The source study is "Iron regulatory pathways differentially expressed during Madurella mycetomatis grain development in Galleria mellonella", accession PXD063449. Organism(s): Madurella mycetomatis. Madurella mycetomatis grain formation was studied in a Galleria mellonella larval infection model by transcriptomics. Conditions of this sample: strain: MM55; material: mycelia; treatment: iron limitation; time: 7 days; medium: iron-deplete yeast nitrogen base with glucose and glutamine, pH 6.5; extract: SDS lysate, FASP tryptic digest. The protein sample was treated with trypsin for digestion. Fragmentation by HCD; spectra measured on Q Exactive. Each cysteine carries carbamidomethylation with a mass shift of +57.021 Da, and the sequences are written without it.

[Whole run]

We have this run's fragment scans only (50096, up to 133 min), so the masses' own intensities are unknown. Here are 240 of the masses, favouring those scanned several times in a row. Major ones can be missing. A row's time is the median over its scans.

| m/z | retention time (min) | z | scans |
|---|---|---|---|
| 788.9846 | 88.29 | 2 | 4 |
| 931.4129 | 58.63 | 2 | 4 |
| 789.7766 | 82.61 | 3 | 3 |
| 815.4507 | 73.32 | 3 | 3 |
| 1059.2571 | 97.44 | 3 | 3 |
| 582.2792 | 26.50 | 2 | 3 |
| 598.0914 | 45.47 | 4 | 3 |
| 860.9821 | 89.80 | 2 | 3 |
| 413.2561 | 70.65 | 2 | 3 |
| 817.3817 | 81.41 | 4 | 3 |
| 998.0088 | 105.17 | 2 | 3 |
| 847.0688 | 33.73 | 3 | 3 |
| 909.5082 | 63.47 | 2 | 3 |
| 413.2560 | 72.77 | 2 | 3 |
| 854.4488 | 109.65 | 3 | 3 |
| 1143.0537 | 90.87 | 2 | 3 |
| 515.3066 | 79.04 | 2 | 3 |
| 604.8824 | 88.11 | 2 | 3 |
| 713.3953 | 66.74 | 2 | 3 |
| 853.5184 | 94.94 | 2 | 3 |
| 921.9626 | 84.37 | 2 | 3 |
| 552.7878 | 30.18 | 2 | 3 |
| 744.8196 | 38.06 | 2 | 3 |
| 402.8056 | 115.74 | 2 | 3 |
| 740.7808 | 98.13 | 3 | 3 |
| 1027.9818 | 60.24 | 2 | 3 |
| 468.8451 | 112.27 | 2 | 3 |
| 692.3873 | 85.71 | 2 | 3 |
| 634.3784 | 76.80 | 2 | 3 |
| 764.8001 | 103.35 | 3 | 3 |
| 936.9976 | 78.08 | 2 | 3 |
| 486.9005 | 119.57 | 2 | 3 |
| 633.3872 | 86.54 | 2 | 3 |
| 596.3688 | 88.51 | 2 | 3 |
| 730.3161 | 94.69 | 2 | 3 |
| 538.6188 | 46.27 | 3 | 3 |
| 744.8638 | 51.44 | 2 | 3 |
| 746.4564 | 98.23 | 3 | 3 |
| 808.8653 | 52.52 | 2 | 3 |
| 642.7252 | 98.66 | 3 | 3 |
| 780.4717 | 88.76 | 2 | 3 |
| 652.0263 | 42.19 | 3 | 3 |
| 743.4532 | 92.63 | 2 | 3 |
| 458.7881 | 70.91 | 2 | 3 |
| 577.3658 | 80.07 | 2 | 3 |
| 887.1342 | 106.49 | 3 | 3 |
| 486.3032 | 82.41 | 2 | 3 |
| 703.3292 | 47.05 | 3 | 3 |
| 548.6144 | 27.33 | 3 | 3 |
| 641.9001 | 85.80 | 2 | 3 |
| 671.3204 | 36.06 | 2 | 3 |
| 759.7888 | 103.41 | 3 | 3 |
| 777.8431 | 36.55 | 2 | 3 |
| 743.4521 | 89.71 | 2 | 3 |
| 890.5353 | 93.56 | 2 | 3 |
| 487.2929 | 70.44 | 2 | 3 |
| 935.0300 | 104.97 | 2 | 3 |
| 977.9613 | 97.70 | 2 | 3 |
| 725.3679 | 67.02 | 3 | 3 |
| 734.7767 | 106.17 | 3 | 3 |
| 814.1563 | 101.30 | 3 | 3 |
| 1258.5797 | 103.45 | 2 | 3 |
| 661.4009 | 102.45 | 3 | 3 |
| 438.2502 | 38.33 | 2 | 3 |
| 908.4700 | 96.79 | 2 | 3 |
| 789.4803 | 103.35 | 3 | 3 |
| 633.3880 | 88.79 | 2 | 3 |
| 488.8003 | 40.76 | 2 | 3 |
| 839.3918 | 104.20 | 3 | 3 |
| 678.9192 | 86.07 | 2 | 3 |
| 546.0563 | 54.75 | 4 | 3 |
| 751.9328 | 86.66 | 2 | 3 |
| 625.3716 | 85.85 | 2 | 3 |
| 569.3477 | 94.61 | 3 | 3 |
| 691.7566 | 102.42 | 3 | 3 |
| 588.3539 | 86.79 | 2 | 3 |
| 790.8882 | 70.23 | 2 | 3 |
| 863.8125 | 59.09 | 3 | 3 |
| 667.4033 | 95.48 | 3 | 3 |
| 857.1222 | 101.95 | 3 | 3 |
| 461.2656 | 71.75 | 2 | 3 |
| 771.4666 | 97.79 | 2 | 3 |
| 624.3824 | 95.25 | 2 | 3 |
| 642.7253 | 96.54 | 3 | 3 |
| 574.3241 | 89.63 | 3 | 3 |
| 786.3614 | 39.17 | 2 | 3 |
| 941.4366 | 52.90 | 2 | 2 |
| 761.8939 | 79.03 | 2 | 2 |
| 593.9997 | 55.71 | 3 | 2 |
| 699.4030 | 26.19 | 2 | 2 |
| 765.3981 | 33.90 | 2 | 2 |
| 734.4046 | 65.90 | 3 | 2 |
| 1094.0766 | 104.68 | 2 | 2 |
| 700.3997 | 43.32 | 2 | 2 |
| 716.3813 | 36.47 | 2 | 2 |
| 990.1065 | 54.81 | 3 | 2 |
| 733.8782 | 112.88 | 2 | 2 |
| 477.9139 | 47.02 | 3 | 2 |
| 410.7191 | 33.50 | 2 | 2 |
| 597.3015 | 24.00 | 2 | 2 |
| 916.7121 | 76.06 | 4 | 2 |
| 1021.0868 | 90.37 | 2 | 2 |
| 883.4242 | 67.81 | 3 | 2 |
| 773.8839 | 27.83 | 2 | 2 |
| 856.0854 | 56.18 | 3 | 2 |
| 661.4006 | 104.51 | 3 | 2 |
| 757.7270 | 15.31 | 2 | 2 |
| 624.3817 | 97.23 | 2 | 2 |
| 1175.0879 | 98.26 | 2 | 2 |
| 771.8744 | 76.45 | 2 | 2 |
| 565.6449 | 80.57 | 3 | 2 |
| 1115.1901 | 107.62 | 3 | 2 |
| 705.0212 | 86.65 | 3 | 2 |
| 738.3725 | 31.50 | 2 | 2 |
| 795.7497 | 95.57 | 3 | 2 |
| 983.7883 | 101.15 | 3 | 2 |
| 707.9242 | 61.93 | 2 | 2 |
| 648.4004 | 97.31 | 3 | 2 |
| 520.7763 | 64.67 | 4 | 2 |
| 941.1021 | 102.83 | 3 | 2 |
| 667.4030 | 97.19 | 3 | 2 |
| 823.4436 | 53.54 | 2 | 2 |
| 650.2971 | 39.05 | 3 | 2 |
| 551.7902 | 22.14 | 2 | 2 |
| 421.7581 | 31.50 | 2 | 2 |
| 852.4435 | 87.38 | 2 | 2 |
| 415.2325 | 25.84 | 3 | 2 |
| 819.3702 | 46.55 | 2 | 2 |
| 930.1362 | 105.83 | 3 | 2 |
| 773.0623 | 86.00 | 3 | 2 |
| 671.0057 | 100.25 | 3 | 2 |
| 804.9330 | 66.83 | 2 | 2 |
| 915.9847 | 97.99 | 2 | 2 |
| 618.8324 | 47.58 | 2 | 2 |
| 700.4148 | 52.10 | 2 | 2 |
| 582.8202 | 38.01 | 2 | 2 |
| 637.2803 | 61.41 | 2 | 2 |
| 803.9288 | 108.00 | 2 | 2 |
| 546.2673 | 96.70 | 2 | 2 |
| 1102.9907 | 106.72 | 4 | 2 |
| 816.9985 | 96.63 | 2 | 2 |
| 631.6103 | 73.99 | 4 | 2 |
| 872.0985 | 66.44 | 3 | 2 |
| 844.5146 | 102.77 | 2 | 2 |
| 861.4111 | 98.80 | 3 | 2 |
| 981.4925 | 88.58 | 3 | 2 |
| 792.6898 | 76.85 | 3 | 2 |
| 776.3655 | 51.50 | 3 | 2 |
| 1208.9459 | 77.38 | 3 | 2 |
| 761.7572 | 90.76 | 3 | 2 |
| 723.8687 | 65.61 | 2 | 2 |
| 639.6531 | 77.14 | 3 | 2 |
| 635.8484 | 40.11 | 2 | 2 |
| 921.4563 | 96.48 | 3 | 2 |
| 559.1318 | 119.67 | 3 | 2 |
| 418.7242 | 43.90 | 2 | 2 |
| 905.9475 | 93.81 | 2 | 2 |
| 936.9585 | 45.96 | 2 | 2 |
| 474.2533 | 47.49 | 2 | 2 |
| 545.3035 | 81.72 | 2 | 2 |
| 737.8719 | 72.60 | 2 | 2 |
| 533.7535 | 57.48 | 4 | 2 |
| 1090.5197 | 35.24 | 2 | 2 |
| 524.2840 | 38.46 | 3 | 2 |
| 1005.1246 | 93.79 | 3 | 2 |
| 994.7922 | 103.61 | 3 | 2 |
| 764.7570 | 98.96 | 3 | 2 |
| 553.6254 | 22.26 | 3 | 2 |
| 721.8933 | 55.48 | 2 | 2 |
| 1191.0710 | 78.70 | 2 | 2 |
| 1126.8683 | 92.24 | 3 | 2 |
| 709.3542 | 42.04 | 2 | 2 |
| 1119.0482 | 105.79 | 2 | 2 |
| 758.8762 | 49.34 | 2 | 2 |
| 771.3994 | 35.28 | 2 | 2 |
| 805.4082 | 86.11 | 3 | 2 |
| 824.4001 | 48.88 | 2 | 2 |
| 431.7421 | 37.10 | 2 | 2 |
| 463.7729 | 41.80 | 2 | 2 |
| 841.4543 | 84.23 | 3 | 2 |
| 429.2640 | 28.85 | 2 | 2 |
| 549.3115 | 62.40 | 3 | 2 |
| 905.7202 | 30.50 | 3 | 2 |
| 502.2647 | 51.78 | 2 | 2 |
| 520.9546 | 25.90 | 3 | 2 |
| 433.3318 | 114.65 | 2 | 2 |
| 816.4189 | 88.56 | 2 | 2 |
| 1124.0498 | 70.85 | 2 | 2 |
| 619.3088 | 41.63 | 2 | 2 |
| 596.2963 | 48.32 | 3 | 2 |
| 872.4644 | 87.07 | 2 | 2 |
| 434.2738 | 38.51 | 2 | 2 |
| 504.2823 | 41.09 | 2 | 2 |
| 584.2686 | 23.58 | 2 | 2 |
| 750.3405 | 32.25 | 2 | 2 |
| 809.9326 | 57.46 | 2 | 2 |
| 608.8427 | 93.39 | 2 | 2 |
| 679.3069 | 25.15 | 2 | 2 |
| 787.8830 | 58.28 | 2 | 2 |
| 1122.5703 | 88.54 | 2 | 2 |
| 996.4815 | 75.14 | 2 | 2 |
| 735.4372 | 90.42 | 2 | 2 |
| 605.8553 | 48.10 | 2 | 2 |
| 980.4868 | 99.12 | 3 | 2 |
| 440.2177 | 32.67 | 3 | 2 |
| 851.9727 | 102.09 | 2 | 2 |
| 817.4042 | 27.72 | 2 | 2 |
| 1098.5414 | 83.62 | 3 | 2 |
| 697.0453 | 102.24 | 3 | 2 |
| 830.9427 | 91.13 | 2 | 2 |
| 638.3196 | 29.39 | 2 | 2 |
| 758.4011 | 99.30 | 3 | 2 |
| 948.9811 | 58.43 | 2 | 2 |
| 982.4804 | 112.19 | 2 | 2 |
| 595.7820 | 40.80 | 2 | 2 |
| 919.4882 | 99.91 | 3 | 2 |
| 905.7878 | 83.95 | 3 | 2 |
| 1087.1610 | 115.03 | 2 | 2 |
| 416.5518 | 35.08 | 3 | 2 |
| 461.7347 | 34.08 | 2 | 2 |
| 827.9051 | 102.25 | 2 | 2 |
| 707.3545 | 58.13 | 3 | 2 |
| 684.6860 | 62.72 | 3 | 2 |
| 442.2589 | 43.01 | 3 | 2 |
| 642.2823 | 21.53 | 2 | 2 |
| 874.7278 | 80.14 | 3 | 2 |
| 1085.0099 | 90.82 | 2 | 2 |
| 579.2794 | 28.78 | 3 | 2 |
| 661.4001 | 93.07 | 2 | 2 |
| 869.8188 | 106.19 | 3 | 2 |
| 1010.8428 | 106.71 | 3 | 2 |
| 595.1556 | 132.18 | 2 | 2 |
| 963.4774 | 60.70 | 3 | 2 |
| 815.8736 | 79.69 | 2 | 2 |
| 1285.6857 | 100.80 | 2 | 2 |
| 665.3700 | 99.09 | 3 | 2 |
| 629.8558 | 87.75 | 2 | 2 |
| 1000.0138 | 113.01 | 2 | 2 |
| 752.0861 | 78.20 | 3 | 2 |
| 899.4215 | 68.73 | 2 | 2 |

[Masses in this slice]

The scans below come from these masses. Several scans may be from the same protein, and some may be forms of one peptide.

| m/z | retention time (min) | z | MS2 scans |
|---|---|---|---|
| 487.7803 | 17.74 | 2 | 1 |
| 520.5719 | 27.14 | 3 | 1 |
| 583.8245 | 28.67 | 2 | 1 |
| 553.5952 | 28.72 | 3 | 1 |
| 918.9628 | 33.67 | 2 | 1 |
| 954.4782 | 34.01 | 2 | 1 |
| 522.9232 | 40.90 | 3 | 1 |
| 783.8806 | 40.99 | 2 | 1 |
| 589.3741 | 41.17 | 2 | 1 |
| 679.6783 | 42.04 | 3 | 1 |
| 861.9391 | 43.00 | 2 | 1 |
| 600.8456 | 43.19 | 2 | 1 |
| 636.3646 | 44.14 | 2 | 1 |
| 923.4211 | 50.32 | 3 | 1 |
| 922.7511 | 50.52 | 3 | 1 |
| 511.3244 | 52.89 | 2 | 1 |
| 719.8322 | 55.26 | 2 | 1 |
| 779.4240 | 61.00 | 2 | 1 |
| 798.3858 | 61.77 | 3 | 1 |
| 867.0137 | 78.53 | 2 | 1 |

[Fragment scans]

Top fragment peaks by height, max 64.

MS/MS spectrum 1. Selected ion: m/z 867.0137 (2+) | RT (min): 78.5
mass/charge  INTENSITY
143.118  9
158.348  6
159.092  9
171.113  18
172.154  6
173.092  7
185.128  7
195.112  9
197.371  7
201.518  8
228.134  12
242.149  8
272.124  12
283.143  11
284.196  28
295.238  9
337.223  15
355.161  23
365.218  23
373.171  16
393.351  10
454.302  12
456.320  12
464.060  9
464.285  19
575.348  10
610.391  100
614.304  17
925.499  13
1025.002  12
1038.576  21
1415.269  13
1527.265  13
Fragment annotation: {"a2": 143.118, "b2": 171.113, "int. LA": 185.128, "int. LQ": 242.149, "b3": 284.196, "int. PGPI": 365.218, "b5": 454.302, "y4": 456.320, "int. PGPIV": 464.285, "y6": 610.391, "y9": 925.499, "y10": 1038.576}
ID: GLILGLQLAEDPGPIVK (prob. 90%)

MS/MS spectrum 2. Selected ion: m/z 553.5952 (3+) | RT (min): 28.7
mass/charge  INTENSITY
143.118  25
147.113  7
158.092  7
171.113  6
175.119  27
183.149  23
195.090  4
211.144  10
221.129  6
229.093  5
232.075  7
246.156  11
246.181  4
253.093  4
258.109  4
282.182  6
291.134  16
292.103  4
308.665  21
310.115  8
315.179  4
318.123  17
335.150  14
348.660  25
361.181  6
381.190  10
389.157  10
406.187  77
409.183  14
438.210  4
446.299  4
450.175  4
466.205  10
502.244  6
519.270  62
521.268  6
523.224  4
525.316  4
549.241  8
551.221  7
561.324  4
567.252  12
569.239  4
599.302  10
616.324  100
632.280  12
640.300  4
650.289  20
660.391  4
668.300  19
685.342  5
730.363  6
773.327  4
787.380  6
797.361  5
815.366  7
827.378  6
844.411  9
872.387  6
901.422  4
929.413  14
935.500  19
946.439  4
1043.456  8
Fragment annotation: {"y1-17": 158.092, "y1": 175.119, "int. PL-28": 183.149, "int. PL": 211.144, "int. GGN": 229.093, "int. AC": 232.075, "int. DH": 253.093, "int. PLA": 282.182, "y5(2+)": 308.665, "int. GDH": 310.115, "y2-17": 318.123, "y2": 335.150, "a4": 381.190, "y3-17": 389.157, "y3": 406.187, "b4": 409.183, "a5": 438.210, "b5": 466.205, "y4-17": 502.244, "y4": 519.270, "b6-18": 549.241, "b6": 567.252, "y5-17": 599.302, "y5": 616.324, "b7-18": 650.289, "b7": 668.300, "y6": 730.363, "b8-18": 797.361, "b8": 815.366, "y8-17": 827.378, "y8": 844.411, "b9": 872.387, "a10": 901.422, "b10": 929.413, "b11": 1043.456}
ID: VGDHGTTFGGNPLACR (prob. 99%)

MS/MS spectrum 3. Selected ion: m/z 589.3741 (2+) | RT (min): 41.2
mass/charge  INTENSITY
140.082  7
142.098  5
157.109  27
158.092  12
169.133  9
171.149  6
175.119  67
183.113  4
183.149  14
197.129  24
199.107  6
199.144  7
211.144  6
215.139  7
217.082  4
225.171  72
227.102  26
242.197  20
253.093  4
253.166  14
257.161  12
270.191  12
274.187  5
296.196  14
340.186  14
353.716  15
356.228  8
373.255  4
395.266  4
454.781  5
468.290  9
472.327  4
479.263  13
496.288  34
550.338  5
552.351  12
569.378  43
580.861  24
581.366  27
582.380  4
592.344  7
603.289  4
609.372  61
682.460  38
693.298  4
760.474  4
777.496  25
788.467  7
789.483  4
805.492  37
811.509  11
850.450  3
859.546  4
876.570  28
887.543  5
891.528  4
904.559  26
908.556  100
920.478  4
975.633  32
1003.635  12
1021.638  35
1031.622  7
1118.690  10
Fragment annotation: {"y1-18": 157.109, "y1-17": 158.092, "int. PV-28": 169.133, "int. VV-28": 171.149, "y1": 175.119, "int. LP-28": 183.149, "int. PV": 197.129, "int. PE-28": 199.107, "int. VV": 199.144, "int. LP": 211.144, "int. PE": 227.102, "a2": 242.197, "b2-17": 253.166, "y2-17": 257.161, "b2": 270.191, "y2": 274.187, "int. PVV": 296.196, "int. LPE": 340.186, "b6(2+)": 353.716, "y3-17": 356.228, "y3": 373.255, "int. PVVV": 395.266, "y8(2+)": 454.781, "a4": 468.290, "y4": 472.327, "b4-17": 479.263, "b4": 496.288, "y5-17": 552.351, "y5": 569.378, "prec-17(2+)": 580.861, "prec-17(2+) iso1": 581.366, "b5-17": 592.344, "b5": 609.372, "y6": 682.460, "a7": 777.496, "b7-17": 788.467, "b7": 805.492, "y7": 811.509, "a8": 876.570, "y8-17": 891.528, "b8": 904.559, "y8": 908.556, "a9": 975.633, "b9": 1003.635, "y9": 1021.638}
ID: RLPEIPVVVR (prob. 99%)

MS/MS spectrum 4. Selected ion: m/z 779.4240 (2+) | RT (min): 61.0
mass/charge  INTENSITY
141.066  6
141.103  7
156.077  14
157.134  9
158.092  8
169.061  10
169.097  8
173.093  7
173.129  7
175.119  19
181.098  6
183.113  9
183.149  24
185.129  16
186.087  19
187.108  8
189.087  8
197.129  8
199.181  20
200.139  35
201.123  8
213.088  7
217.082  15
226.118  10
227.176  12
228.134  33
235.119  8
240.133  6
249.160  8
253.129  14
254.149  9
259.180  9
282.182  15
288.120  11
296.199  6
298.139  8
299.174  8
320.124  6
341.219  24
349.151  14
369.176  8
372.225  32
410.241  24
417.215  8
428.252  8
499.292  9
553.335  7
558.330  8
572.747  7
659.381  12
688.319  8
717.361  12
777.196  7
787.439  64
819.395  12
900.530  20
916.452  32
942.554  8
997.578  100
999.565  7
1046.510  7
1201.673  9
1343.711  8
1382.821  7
Fragment annotation: {"a2": 157.134, "y1-17": 158.092, "y1": 175.119, "b2": 185.129, "int. N(deam)GF": 320.124, "y10(2+)": 499.292, "y5": 558.330, "y6": 659.381, "y8": 787.439, "y9": 900.530, "y10": 997.578, "y12": 1201.673}
ID: ALGN(deam)GFPIGATVVNAR (prob. 90%)

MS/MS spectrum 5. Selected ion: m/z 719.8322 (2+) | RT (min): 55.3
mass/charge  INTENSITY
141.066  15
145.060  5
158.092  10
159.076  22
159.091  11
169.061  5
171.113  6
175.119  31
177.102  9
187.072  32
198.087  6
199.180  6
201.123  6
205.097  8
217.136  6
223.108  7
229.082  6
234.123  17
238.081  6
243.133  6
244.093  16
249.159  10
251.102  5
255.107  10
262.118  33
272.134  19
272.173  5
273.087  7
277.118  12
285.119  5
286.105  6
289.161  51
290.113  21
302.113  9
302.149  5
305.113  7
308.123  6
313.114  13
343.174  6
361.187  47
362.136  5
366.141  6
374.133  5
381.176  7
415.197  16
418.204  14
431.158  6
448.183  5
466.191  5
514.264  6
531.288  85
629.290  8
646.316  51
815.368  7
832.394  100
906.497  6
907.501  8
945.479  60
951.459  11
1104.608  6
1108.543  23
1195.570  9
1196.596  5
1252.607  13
Fragment annotation: {"int. GS": 145.060, "y1-17": 158.092, "a2": 159.076, "Imm-W": 159.091, "b2-18": 169.061, "y1": 175.119, "b2": 187.072, "int. SY-28": 223.108, "int. IE": 243.133, "b3": 244.093, "int. SY": 251.102, "y2-17": 272.134, "y2": 289.161, "int. GSY-18": 290.113, "int. WD": 302.113, "int. GSY": 308.123, "b4-18": 313.114, "int. LWD": 415.197, "y3": 418.204, "y4-17": 514.264, "y4": 531.288, "y5-17": 629.290, "y5": 646.316, "y6-17": 815.368, "y6": 832.394, "y7": 945.479, "y8": 1108.543, "y9": 1195.570, "y10": 1252.607}
ID: GEGSYLWDIENR (prob. 99%)

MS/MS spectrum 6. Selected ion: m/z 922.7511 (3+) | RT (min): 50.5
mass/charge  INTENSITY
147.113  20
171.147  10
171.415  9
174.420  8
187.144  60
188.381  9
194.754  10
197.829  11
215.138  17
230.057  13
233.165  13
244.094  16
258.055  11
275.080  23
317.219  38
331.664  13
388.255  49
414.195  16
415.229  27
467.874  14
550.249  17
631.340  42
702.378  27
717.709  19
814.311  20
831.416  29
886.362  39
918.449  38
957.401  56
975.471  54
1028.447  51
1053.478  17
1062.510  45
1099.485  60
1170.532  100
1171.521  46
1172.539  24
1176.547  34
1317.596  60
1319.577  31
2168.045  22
Fragment annotation: {"y1": 147.113, "a2": 187.144, "b2": 215.138, "int. NE": 244.094, "int. CN": 275.080, "y3": 317.219, "y4": 388.255, "b12(2+)": 550.249, "y6": 631.340, "y7": 702.378, "y8": 831.416, "b9": 886.362, "y9": 918.449, "b10": 957.401, "y10": 975.471, "b11": 1028.447, "y11": 1062.510, "b12": 1099.485, "b13": 1170.532, "y12": 1176.547, "b14": 1317.596}
ID: TLSSGGMHDAAAAFICNSGSEANEAGIK (prob. 99%)

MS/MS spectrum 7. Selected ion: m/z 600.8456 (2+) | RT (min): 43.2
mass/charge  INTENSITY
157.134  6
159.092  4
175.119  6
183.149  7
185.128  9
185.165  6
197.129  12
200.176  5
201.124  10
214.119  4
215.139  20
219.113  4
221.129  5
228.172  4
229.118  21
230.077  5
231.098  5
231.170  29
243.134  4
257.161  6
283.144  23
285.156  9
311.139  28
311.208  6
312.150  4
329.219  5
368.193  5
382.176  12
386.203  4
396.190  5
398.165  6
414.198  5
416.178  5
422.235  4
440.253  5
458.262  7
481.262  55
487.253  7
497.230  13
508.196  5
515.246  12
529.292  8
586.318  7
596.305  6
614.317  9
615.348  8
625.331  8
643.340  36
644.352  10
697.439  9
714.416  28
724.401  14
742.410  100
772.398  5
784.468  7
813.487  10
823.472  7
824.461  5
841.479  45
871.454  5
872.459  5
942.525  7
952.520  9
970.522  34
Fragment annotation: {"a2": 200.176, "int. VT": 201.124, "int. GGV": 214.119, "int. EL-28": 215.139, "b2": 228.172, "int. VE": 229.118, "int. TE": 231.098, "y2": 231.170, "int. EL": 243.134, "int. AGGV": 285.156, "b3-18": 311.208, "b3": 329.219, "b4-18": 440.253, "b4": 458.262, "b5": 529.292, "b6": 586.318, "a7": 615.348, "b7-18": 625.331, "b7": 643.340, "a8": 714.416, "b8-18": 724.401, "b8": 742.410, "a9": 813.487, "b9-18": 823.472, "b9": 841.479, "a10": 942.525, "b10": 970.522}
ID: KVTEAGGVVELV (prob. 99%)

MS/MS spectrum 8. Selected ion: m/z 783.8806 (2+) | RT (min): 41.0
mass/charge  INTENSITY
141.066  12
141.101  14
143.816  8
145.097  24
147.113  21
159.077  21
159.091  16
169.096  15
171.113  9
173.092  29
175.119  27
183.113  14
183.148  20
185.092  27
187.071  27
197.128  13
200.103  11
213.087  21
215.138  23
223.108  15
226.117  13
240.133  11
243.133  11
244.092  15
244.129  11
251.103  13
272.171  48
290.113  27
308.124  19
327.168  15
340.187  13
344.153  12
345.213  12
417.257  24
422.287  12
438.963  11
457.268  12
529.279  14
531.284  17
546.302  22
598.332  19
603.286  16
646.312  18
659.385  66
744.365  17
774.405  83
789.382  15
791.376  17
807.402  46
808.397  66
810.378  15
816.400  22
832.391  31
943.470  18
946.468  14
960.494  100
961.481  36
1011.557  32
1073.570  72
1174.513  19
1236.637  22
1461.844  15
Compared with scan 5, this peptide measures about 128.10 Da heavier. The peaks in common include that scan's b2 and b3. Moved by the same mass: that scan's y2 to 417.257 (y3 here), y3 to 546.302 (y4 here), y4 to 659.385 (y5 here), y5 to 774.405 (y6 here), y6 to 960.494 (y7 here).
Fragment annotation: {"y1": 147.113, "a2": 159.077, "Imm-W": 159.091, "b2": 187.071, "b3": 244.092, "int. GSY-18": 290.113, "int. GSY": 308.124, "y3": 417.257, "y4-17": 529.279, "y4": 546.302, "y5": 659.385, "y6": 774.405, "y7-17": 943.470, "y7": 960.494, "y8": 1073.570, "y9": 1236.637}
ID: GEGSYLWDIENRK (prob. 99%)

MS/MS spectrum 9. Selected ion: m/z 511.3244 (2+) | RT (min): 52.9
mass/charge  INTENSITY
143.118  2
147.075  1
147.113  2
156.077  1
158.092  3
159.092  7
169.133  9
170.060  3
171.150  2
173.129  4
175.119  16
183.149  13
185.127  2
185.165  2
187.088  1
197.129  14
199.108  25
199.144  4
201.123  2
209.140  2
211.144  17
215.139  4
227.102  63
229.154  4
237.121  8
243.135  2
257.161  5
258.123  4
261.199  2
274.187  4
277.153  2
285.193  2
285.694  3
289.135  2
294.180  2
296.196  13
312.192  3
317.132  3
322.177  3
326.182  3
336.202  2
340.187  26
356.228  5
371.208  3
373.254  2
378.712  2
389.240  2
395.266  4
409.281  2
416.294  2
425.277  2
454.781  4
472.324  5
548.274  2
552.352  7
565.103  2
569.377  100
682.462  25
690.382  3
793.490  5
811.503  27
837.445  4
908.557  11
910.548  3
Compared with scan 3, this peptide measures about 156.10 Da lighter. Recurring here: scan 3's y2, y3, y4, y5, y6, y7, y8 and y8(2+). Shifted by that mass: that scan's b4 to 340.187 (b3 here).
Fragment annotation: {"y1-17": 158.092, "int. PV-28": 169.133, "int. VV-28": 171.150, "y1": 175.119, "a2": 183.149, "int. PV": 197.129, "int. PE-28": 199.108, "int. VV": 199.144, "b2": 211.144, "int. EI-28": 215.139, "int. PE": 227.102, "int. EI": 243.135, "y2-17": 257.161, "y2": 274.187, "y5(2+)": 285.193, "int. PVV": 296.196, "a3": 312.192, "b3-18": 322.177, "b3": 340.187, "y3-17": 356.228, "y3": 373.254, "int. PVVV": 395.266, "int. IPVV": 409.281, "y8(2+)": 454.781, "y4": 472.324, "y5-17": 552.352, "y5": 569.377, "y6": 682.462, "y7-18": 793.490, "y7": 811.503, "y8": 908.557}
ID: LPEIPVVVR (prob. 99%)

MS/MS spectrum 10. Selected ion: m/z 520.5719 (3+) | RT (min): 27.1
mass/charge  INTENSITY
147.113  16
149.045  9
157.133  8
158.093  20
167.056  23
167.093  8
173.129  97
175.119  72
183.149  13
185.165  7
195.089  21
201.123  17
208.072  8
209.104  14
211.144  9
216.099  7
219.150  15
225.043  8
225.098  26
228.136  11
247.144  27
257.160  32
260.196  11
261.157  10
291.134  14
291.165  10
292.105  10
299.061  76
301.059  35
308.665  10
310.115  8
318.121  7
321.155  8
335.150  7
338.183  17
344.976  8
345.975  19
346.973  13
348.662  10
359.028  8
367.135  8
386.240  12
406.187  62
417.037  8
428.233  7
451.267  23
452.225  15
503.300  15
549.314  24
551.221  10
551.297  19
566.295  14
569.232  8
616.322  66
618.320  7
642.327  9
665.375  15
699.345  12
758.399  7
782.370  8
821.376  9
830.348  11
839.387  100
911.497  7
Compared with scan 2, the neutral mass is about 99.07 Da lighter. The peaks in common include that scan's y1, y2, y3, y5 and y5(2+). Moved by the same mass: scan 2's b4 to 310.115 (b3 here), b5 to 367.135 (b4 here), b7 to 569.232 (b6 here), b10 to 830.348 (b9 here).
Fragment annotation: {"y1-17": 158.093, "y1": 175.119, "b3-18": 292.105, "y5(2+)": 308.665, "b3": 310.115, "y2-17": 318.121, "y2": 335.150, "b4": 367.135, "y3": 406.187, "b6-18": 551.221, "b6": 569.232, "y5": 616.322, "b9": 830.348}
ID: GDHGTTFGGNPLACR (prob. 99%)

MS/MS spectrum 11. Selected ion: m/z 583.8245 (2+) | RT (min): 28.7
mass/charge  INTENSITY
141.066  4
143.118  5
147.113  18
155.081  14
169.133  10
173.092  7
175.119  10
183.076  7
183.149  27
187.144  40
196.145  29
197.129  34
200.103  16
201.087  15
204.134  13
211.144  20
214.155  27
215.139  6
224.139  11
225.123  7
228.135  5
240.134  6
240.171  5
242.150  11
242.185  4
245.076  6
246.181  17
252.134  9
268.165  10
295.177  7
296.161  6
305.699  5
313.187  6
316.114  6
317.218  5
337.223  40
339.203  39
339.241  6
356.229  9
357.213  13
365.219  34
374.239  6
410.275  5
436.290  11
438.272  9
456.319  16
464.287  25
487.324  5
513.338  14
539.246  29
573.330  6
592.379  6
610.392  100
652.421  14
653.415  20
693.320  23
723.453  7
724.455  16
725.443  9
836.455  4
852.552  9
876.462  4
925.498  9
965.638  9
Compared with scan 1, the neutral mass is about 566.38 Da lighter. Shared peaks include that scan's y4, y6 and y9.
Fragment annotation: {"y1": 147.113, "a2": 214.155, "b2-18": 224.139, "b2-17": 225.123, "b2": 242.150, "y2": 246.181, "int. PGP": 252.134, "int. GPI": 268.165, "b3-18": 295.177, "b3-17": 296.161, "y6(2+)": 305.699, "b3": 313.187, "int. AED": 316.114, "int. PGPI": 365.219, "y4": 456.319, "int. PGPIV": 464.287, "y5": 513.338, "b5-18": 539.246, "y6": 610.392, "b7-18": 693.320, "y8-18": 836.455, "y9": 925.498}
ID: QLAEDPGPIVK (prob. 99%)

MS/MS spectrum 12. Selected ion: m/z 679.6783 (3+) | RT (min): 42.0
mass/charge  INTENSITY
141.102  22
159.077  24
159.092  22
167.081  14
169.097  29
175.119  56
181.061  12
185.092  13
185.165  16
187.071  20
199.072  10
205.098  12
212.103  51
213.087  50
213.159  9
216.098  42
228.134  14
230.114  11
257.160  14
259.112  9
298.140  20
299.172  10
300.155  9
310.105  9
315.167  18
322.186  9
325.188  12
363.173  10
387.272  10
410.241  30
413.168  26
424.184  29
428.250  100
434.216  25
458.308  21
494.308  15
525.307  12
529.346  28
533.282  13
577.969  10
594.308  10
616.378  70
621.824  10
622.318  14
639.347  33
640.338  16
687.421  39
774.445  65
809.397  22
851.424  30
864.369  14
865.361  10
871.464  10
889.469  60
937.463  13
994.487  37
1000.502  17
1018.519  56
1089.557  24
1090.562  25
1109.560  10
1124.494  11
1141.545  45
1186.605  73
Fragment annotation: {"int. PA-28": 141.102, "a2": 159.077, "int. PA": 169.097, "y1": 175.119, "int. PD-28": 185.092, "int. LV-28": 185.165, "b2": 187.071, "int. PN": 212.103, "int. PD": 213.087, "int. LV": 213.159, "int. ASA": 230.114, "y2-17": 257.160, "b3-17": 298.140, "b3": 315.167, "int. LPN": 325.188, "y3": 387.272, "b4-18": 410.241, "int. DPAE": 413.168, "int. PNPD": 424.184, "b4": 428.250, "y4": 458.308, "b5": 525.307, "y5": 529.346, "y6": 616.378, "b6-17": 622.318, "b6": 639.347, "y7": 687.421, "y8": 774.445, "b8": 851.424, "y9-18": 871.464, "y9": 889.469, "y10-18": 1000.502, "y10": 1018.519, "y11": 1089.557, "y11 iso1": 1090.562, "y12": 1186.605}
ID: DAKLPNPDPAEDSASAALVR (prob. 99%)
Likely co-fragmented peptide: SQFGQEFVMQR (2+), giving b2 216.098, y3 434.216, y6 809.397, y7 937.463, y9 1141.545

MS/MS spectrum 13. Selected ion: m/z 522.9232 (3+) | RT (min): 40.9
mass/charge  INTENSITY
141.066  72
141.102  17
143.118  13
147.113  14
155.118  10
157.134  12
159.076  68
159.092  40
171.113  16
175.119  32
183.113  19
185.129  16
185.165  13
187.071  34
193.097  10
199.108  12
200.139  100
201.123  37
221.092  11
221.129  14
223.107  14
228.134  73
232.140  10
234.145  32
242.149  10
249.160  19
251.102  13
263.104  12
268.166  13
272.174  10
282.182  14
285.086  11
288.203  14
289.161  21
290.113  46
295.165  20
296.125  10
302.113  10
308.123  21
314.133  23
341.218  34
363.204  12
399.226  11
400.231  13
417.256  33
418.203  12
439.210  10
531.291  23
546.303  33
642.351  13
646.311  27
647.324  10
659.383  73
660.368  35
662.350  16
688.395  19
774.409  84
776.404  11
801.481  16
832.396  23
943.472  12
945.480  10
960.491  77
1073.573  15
The same neutral mass as scan 8, in a different charge state and at about the same time. Recurring here: scan 8's b2, y1, y3, y4, y5, y6, y7 and y8.
Fragment annotation: {"y1": 147.113, "a2": 159.076, "Imm-W": 159.092, "b2": 187.071, "int. GSY-18": 290.113, "int. GSY": 308.123, "y3-17": 400.231, "y3": 417.256, "y4": 546.303, "y5-17": 642.351, "y5": 659.383, "y6": 774.409, "y7": 960.491, "y8": 1073.573}
ID: GEGSYLWDIENRK (prob. 99%)

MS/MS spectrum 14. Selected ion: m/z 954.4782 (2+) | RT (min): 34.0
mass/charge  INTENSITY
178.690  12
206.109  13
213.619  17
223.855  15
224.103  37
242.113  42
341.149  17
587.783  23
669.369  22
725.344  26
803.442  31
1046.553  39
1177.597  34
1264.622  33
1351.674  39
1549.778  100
Fragment annotation: {"b3-18": 242.113, "y7": 803.442, "y10": 1046.553, "y11": 1177.597, "y12": 1264.622, "y13": 1351.674, "y15": 1549.778}
ID: ATSVPTSSMGSVTSAQIQR (prob. 90%)

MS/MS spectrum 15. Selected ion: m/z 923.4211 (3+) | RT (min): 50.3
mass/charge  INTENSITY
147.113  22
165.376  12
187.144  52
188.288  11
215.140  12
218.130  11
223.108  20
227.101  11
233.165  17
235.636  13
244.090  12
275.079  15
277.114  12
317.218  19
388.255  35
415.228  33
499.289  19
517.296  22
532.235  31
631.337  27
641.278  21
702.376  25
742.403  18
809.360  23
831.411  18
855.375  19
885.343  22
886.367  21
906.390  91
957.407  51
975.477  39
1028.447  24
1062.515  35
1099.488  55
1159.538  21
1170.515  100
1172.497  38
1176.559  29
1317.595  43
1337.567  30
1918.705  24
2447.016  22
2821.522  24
Fragment annotation: {"y1": 147.113, "a2": 187.144, "b2": 215.140, "int. NE": 244.090, "int. CN": 275.079, "y3": 317.218, "y4": 388.255, "y5-18": 499.289, "y5": 517.296, "y6": 631.337, "y7": 702.376, "y8": 831.411, "b9": 886.367, "b10": 957.407, "y10": 975.477, "b11": 1028.447, "y11": 1062.515, "b12": 1099.488, "y12-17": 1159.538, "b13": 1170.515, "y12": 1176.559, "b14": 1317.595}
ID: TLSSGGMHDAAAAFICNSGSEANEAGIK at M+2 (prob. 98%)

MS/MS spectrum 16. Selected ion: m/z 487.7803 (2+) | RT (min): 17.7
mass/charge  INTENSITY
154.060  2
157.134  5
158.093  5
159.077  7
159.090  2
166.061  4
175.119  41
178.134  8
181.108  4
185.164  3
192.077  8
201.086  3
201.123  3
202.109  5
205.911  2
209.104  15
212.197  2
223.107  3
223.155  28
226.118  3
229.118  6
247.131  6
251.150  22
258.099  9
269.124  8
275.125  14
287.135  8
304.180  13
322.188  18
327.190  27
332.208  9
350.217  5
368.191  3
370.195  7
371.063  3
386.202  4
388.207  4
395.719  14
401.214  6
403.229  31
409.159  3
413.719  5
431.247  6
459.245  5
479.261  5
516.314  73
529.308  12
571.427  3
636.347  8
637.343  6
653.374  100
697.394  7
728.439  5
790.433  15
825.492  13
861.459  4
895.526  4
Fragment annotation: {"a2": 157.134, "y1-17": 158.093, "y1": 175.119, "int. AH-28": 181.108, "int. VE-28": 201.123, "int. AH": 209.104, "int. HI-28": 223.155, "int. VE": 229.118, "int. HH-28": 247.131, "int. HI": 251.150, "int. HH": 275.125, "y2-17": 287.135, "b3-18": 304.180, "b3": 322.188, "y5(2+)": 327.190, "int. HIV": 350.217, "y3-17": 386.202, "int. HHI": 388.207, "y6(2+)": 395.719, "y3": 403.229, "b4": 459.245, "int. HIVE": 479.261, "y4": 516.314, "y5-17": 636.347, "y5": 653.374, "y6": 790.433}
ID: LAHHIVER (prob. 99%)

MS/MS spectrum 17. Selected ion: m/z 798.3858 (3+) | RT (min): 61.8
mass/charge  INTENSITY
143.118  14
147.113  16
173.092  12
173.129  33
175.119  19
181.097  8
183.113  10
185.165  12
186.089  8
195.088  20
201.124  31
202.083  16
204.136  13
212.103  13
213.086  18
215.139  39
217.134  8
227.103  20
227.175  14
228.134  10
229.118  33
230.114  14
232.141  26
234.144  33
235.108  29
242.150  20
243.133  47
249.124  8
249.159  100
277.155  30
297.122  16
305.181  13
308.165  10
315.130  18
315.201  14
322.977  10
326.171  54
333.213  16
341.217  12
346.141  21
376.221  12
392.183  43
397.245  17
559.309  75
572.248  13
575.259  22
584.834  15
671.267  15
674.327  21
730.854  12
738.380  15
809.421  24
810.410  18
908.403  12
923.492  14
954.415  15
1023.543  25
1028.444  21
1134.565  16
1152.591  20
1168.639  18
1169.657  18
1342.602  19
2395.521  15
Fragment annotation: {"y1": 147.113, "int. TAG-18": 212.103, "int. TAG": 230.114, "y2": 234.144, "int. AGI": 242.150, "a2": 249.159, "b2": 277.155, "y3-18": 315.201, "int. PEV": 326.171, "y3": 333.213, "int. GIAV": 341.217, "b3": 392.183, "y5": 559.309, "y6": 674.327, "y9": 1028.444, "y12": 1342.602}
ID: YLDFTAGIAVNSLGHCDPEVSK (prob. 90%)

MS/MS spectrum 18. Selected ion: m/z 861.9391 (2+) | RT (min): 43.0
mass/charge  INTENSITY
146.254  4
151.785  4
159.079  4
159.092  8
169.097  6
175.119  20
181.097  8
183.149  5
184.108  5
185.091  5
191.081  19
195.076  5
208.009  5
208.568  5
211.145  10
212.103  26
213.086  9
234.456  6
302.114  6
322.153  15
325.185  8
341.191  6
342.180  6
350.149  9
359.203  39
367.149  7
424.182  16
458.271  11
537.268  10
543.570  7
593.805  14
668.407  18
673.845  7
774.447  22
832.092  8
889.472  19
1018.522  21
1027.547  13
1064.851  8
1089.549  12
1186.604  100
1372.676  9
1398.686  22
Compared with scan 12, the neutral mass is about 314.15 Da lighter. Recurring here: scan 12's y1, y8, y9, y10, y11 and y12. Moved by the same mass: that scan's b8 to 537.268 (b5 here).
Fragment annotation: {"int. PA": 169.097, "y1": 175.119, "a2": 183.149, "int. PN-28": 184.108, "int. PD-28": 185.091, "b2": 211.145, "int. PN": 212.103, "int. PD": 213.086, "b3": 325.185, "int. PNPD": 424.182, "b5": 537.268, "y12(2+)": 593.805, "y8": 774.447, "y9": 889.472, "y10": 1018.522, "y11": 1089.549, "y12": 1186.604, "y14": 1398.686}
ID: LPNPDPAEDSASAALVR (prob. 99%)

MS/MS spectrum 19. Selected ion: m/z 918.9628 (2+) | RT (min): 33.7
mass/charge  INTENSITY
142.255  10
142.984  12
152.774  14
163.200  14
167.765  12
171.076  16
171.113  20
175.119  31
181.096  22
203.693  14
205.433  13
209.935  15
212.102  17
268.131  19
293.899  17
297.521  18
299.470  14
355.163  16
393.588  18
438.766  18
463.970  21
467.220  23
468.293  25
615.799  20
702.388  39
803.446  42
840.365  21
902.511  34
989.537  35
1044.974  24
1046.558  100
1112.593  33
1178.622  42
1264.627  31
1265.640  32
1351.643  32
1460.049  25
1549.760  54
Relative to scan 14, this peptide measures about 71.03 Da lighter. Recurring here: that scan's y10, y12 and y15.
Fragment annotation: {"b2-18": 171.076, "y1": 175.119, "y6": 702.388, "y8": 902.511, "y9": 989.537, "y10": 1046.558, "y12": 1264.627, "y12 iso1": 1265.640, "y15": 1549.760}
ID: TSVPTSSMGSVTSAQIQR (prob. 99%)

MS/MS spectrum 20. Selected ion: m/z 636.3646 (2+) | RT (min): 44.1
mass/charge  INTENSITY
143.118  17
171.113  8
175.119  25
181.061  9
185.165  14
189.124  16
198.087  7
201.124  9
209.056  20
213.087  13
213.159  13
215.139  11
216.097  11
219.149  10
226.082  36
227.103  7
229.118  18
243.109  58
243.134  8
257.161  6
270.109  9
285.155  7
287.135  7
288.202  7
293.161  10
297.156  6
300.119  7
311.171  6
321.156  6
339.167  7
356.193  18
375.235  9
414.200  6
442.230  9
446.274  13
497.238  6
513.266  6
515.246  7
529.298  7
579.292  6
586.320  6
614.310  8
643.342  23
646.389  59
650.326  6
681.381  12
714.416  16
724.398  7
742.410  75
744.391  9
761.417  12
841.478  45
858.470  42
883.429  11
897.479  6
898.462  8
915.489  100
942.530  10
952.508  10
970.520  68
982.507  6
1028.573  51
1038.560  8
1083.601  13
Relative to scan 7, this peptide measures about 71.04 Da heavier. Shared peaks include that scan's b5, b6, b7, b8, b9 and b10.
Fragment annotation: {"y2-18": 171.113, "y2": 189.124, "int. AGGV": 285.155, "b5": 529.298, "b6": 586.320, "b7": 643.342, "a8": 714.416, "b8-18": 724.398, "b8": 742.410, "b9": 841.478, "a10": 942.530, "b10-18": 952.508, "b10": 970.520, "b11": 1083.601}
ID: KVTEAGGVVELVA (prob. 99%)

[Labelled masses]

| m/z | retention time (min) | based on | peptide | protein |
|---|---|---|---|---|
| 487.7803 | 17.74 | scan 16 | LAHHIVER | acetylornithine transaminase (A0A175W3Z3) |
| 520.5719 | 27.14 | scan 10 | GDHGTTFGGNPLACR | acetylornithine transaminase (A0A175W3Z3) |
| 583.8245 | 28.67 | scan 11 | QLAEDPGPIVK | acetylornithine transaminase (A0A175W3Z3) |
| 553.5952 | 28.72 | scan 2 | VGDHGTTFGGNPLACR | acetylornithine transaminase (A0A175W3Z3) |
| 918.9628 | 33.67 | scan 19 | TSVPTSSMGSVTSAQIQR | acetylornithine transaminase (A0A175W3Z3) |
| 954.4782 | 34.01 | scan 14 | ATSVPTSSMGSVTSAQIQR | acetylornithine transaminase (A0A175W3Z3) |
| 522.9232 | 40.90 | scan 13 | GEGSYLWDIENRK | acetylornithine transaminase (A0A175W3Z3) |
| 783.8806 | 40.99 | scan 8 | GEGSYLWDIENRK | acetylornithine transaminase (A0A175W3Z3) |
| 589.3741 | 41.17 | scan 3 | RLPEIPVVVR | Large ribosomal subunit protein uL15 (A0A175VR53) |
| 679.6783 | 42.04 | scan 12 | DAKLPNPDPAEDSASAALVR | acetylornithine transaminase (A0A175W3Z3) |
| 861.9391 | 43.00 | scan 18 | LPNPDPAEDSASAALVR | acetylornithine transaminase (A0A175W3Z3) |
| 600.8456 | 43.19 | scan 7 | KVTEAGGVVELV | Large ribosomal subunit protein uL15 (A0A175VR53) |
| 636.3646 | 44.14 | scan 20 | KVTEAGGVVELVA | Large ribosomal subunit protein uL15 (A0A175VR53) |
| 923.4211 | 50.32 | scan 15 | TLSSGGMHDAAAAFICNSGSEANEAGIK at M+2 | acetylornithine transaminase (A0A175W3Z3) |
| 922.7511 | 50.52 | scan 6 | TLSSGGMHDAAAAFICNSGSEANEAGIK | acetylornithine transaminase (A0A175W3Z3) |
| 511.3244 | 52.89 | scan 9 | LPEIPVVVR | Large ribosomal subunit protein uL15 (A0A175VR53) |
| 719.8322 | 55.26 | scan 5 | GEGSYLWDIENR | acetylornithine transaminase (A0A175W3Z3) |
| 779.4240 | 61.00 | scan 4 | ALGN(deam)GFPIGATVVNAR | acetylornithine transaminase (A0A175W3Z3) |
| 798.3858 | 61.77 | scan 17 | YLDFTAGIAVNSLGHCDPEVSK | acetylornithine transaminase (A0A175W3Z3) |
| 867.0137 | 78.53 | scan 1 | GLILGLQLAEDPGPIVK | acetylornithine transaminase (A0A175W3Z3) |

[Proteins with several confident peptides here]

- Scans 1, 2, 4, 5, 6, 8, 10, 11, 12, 13, 14, 15, 16, 17, 18 and 19: 14 peptides of acetylornithine transaminase (MMYC01_207938, A0A175W3Z3). These scans cover residues 24-62, 82-116, 148-175, 317-332, 339-362 and 401-417 of its 463 residues.
- Scans 3, 7, 9 and 20: 4 peptides of Large ribosomal subunit protein uL15 (MMYC01_209141, A0A175VR53). These scans cover residues 117-126 and 137-149 of its 149 residues.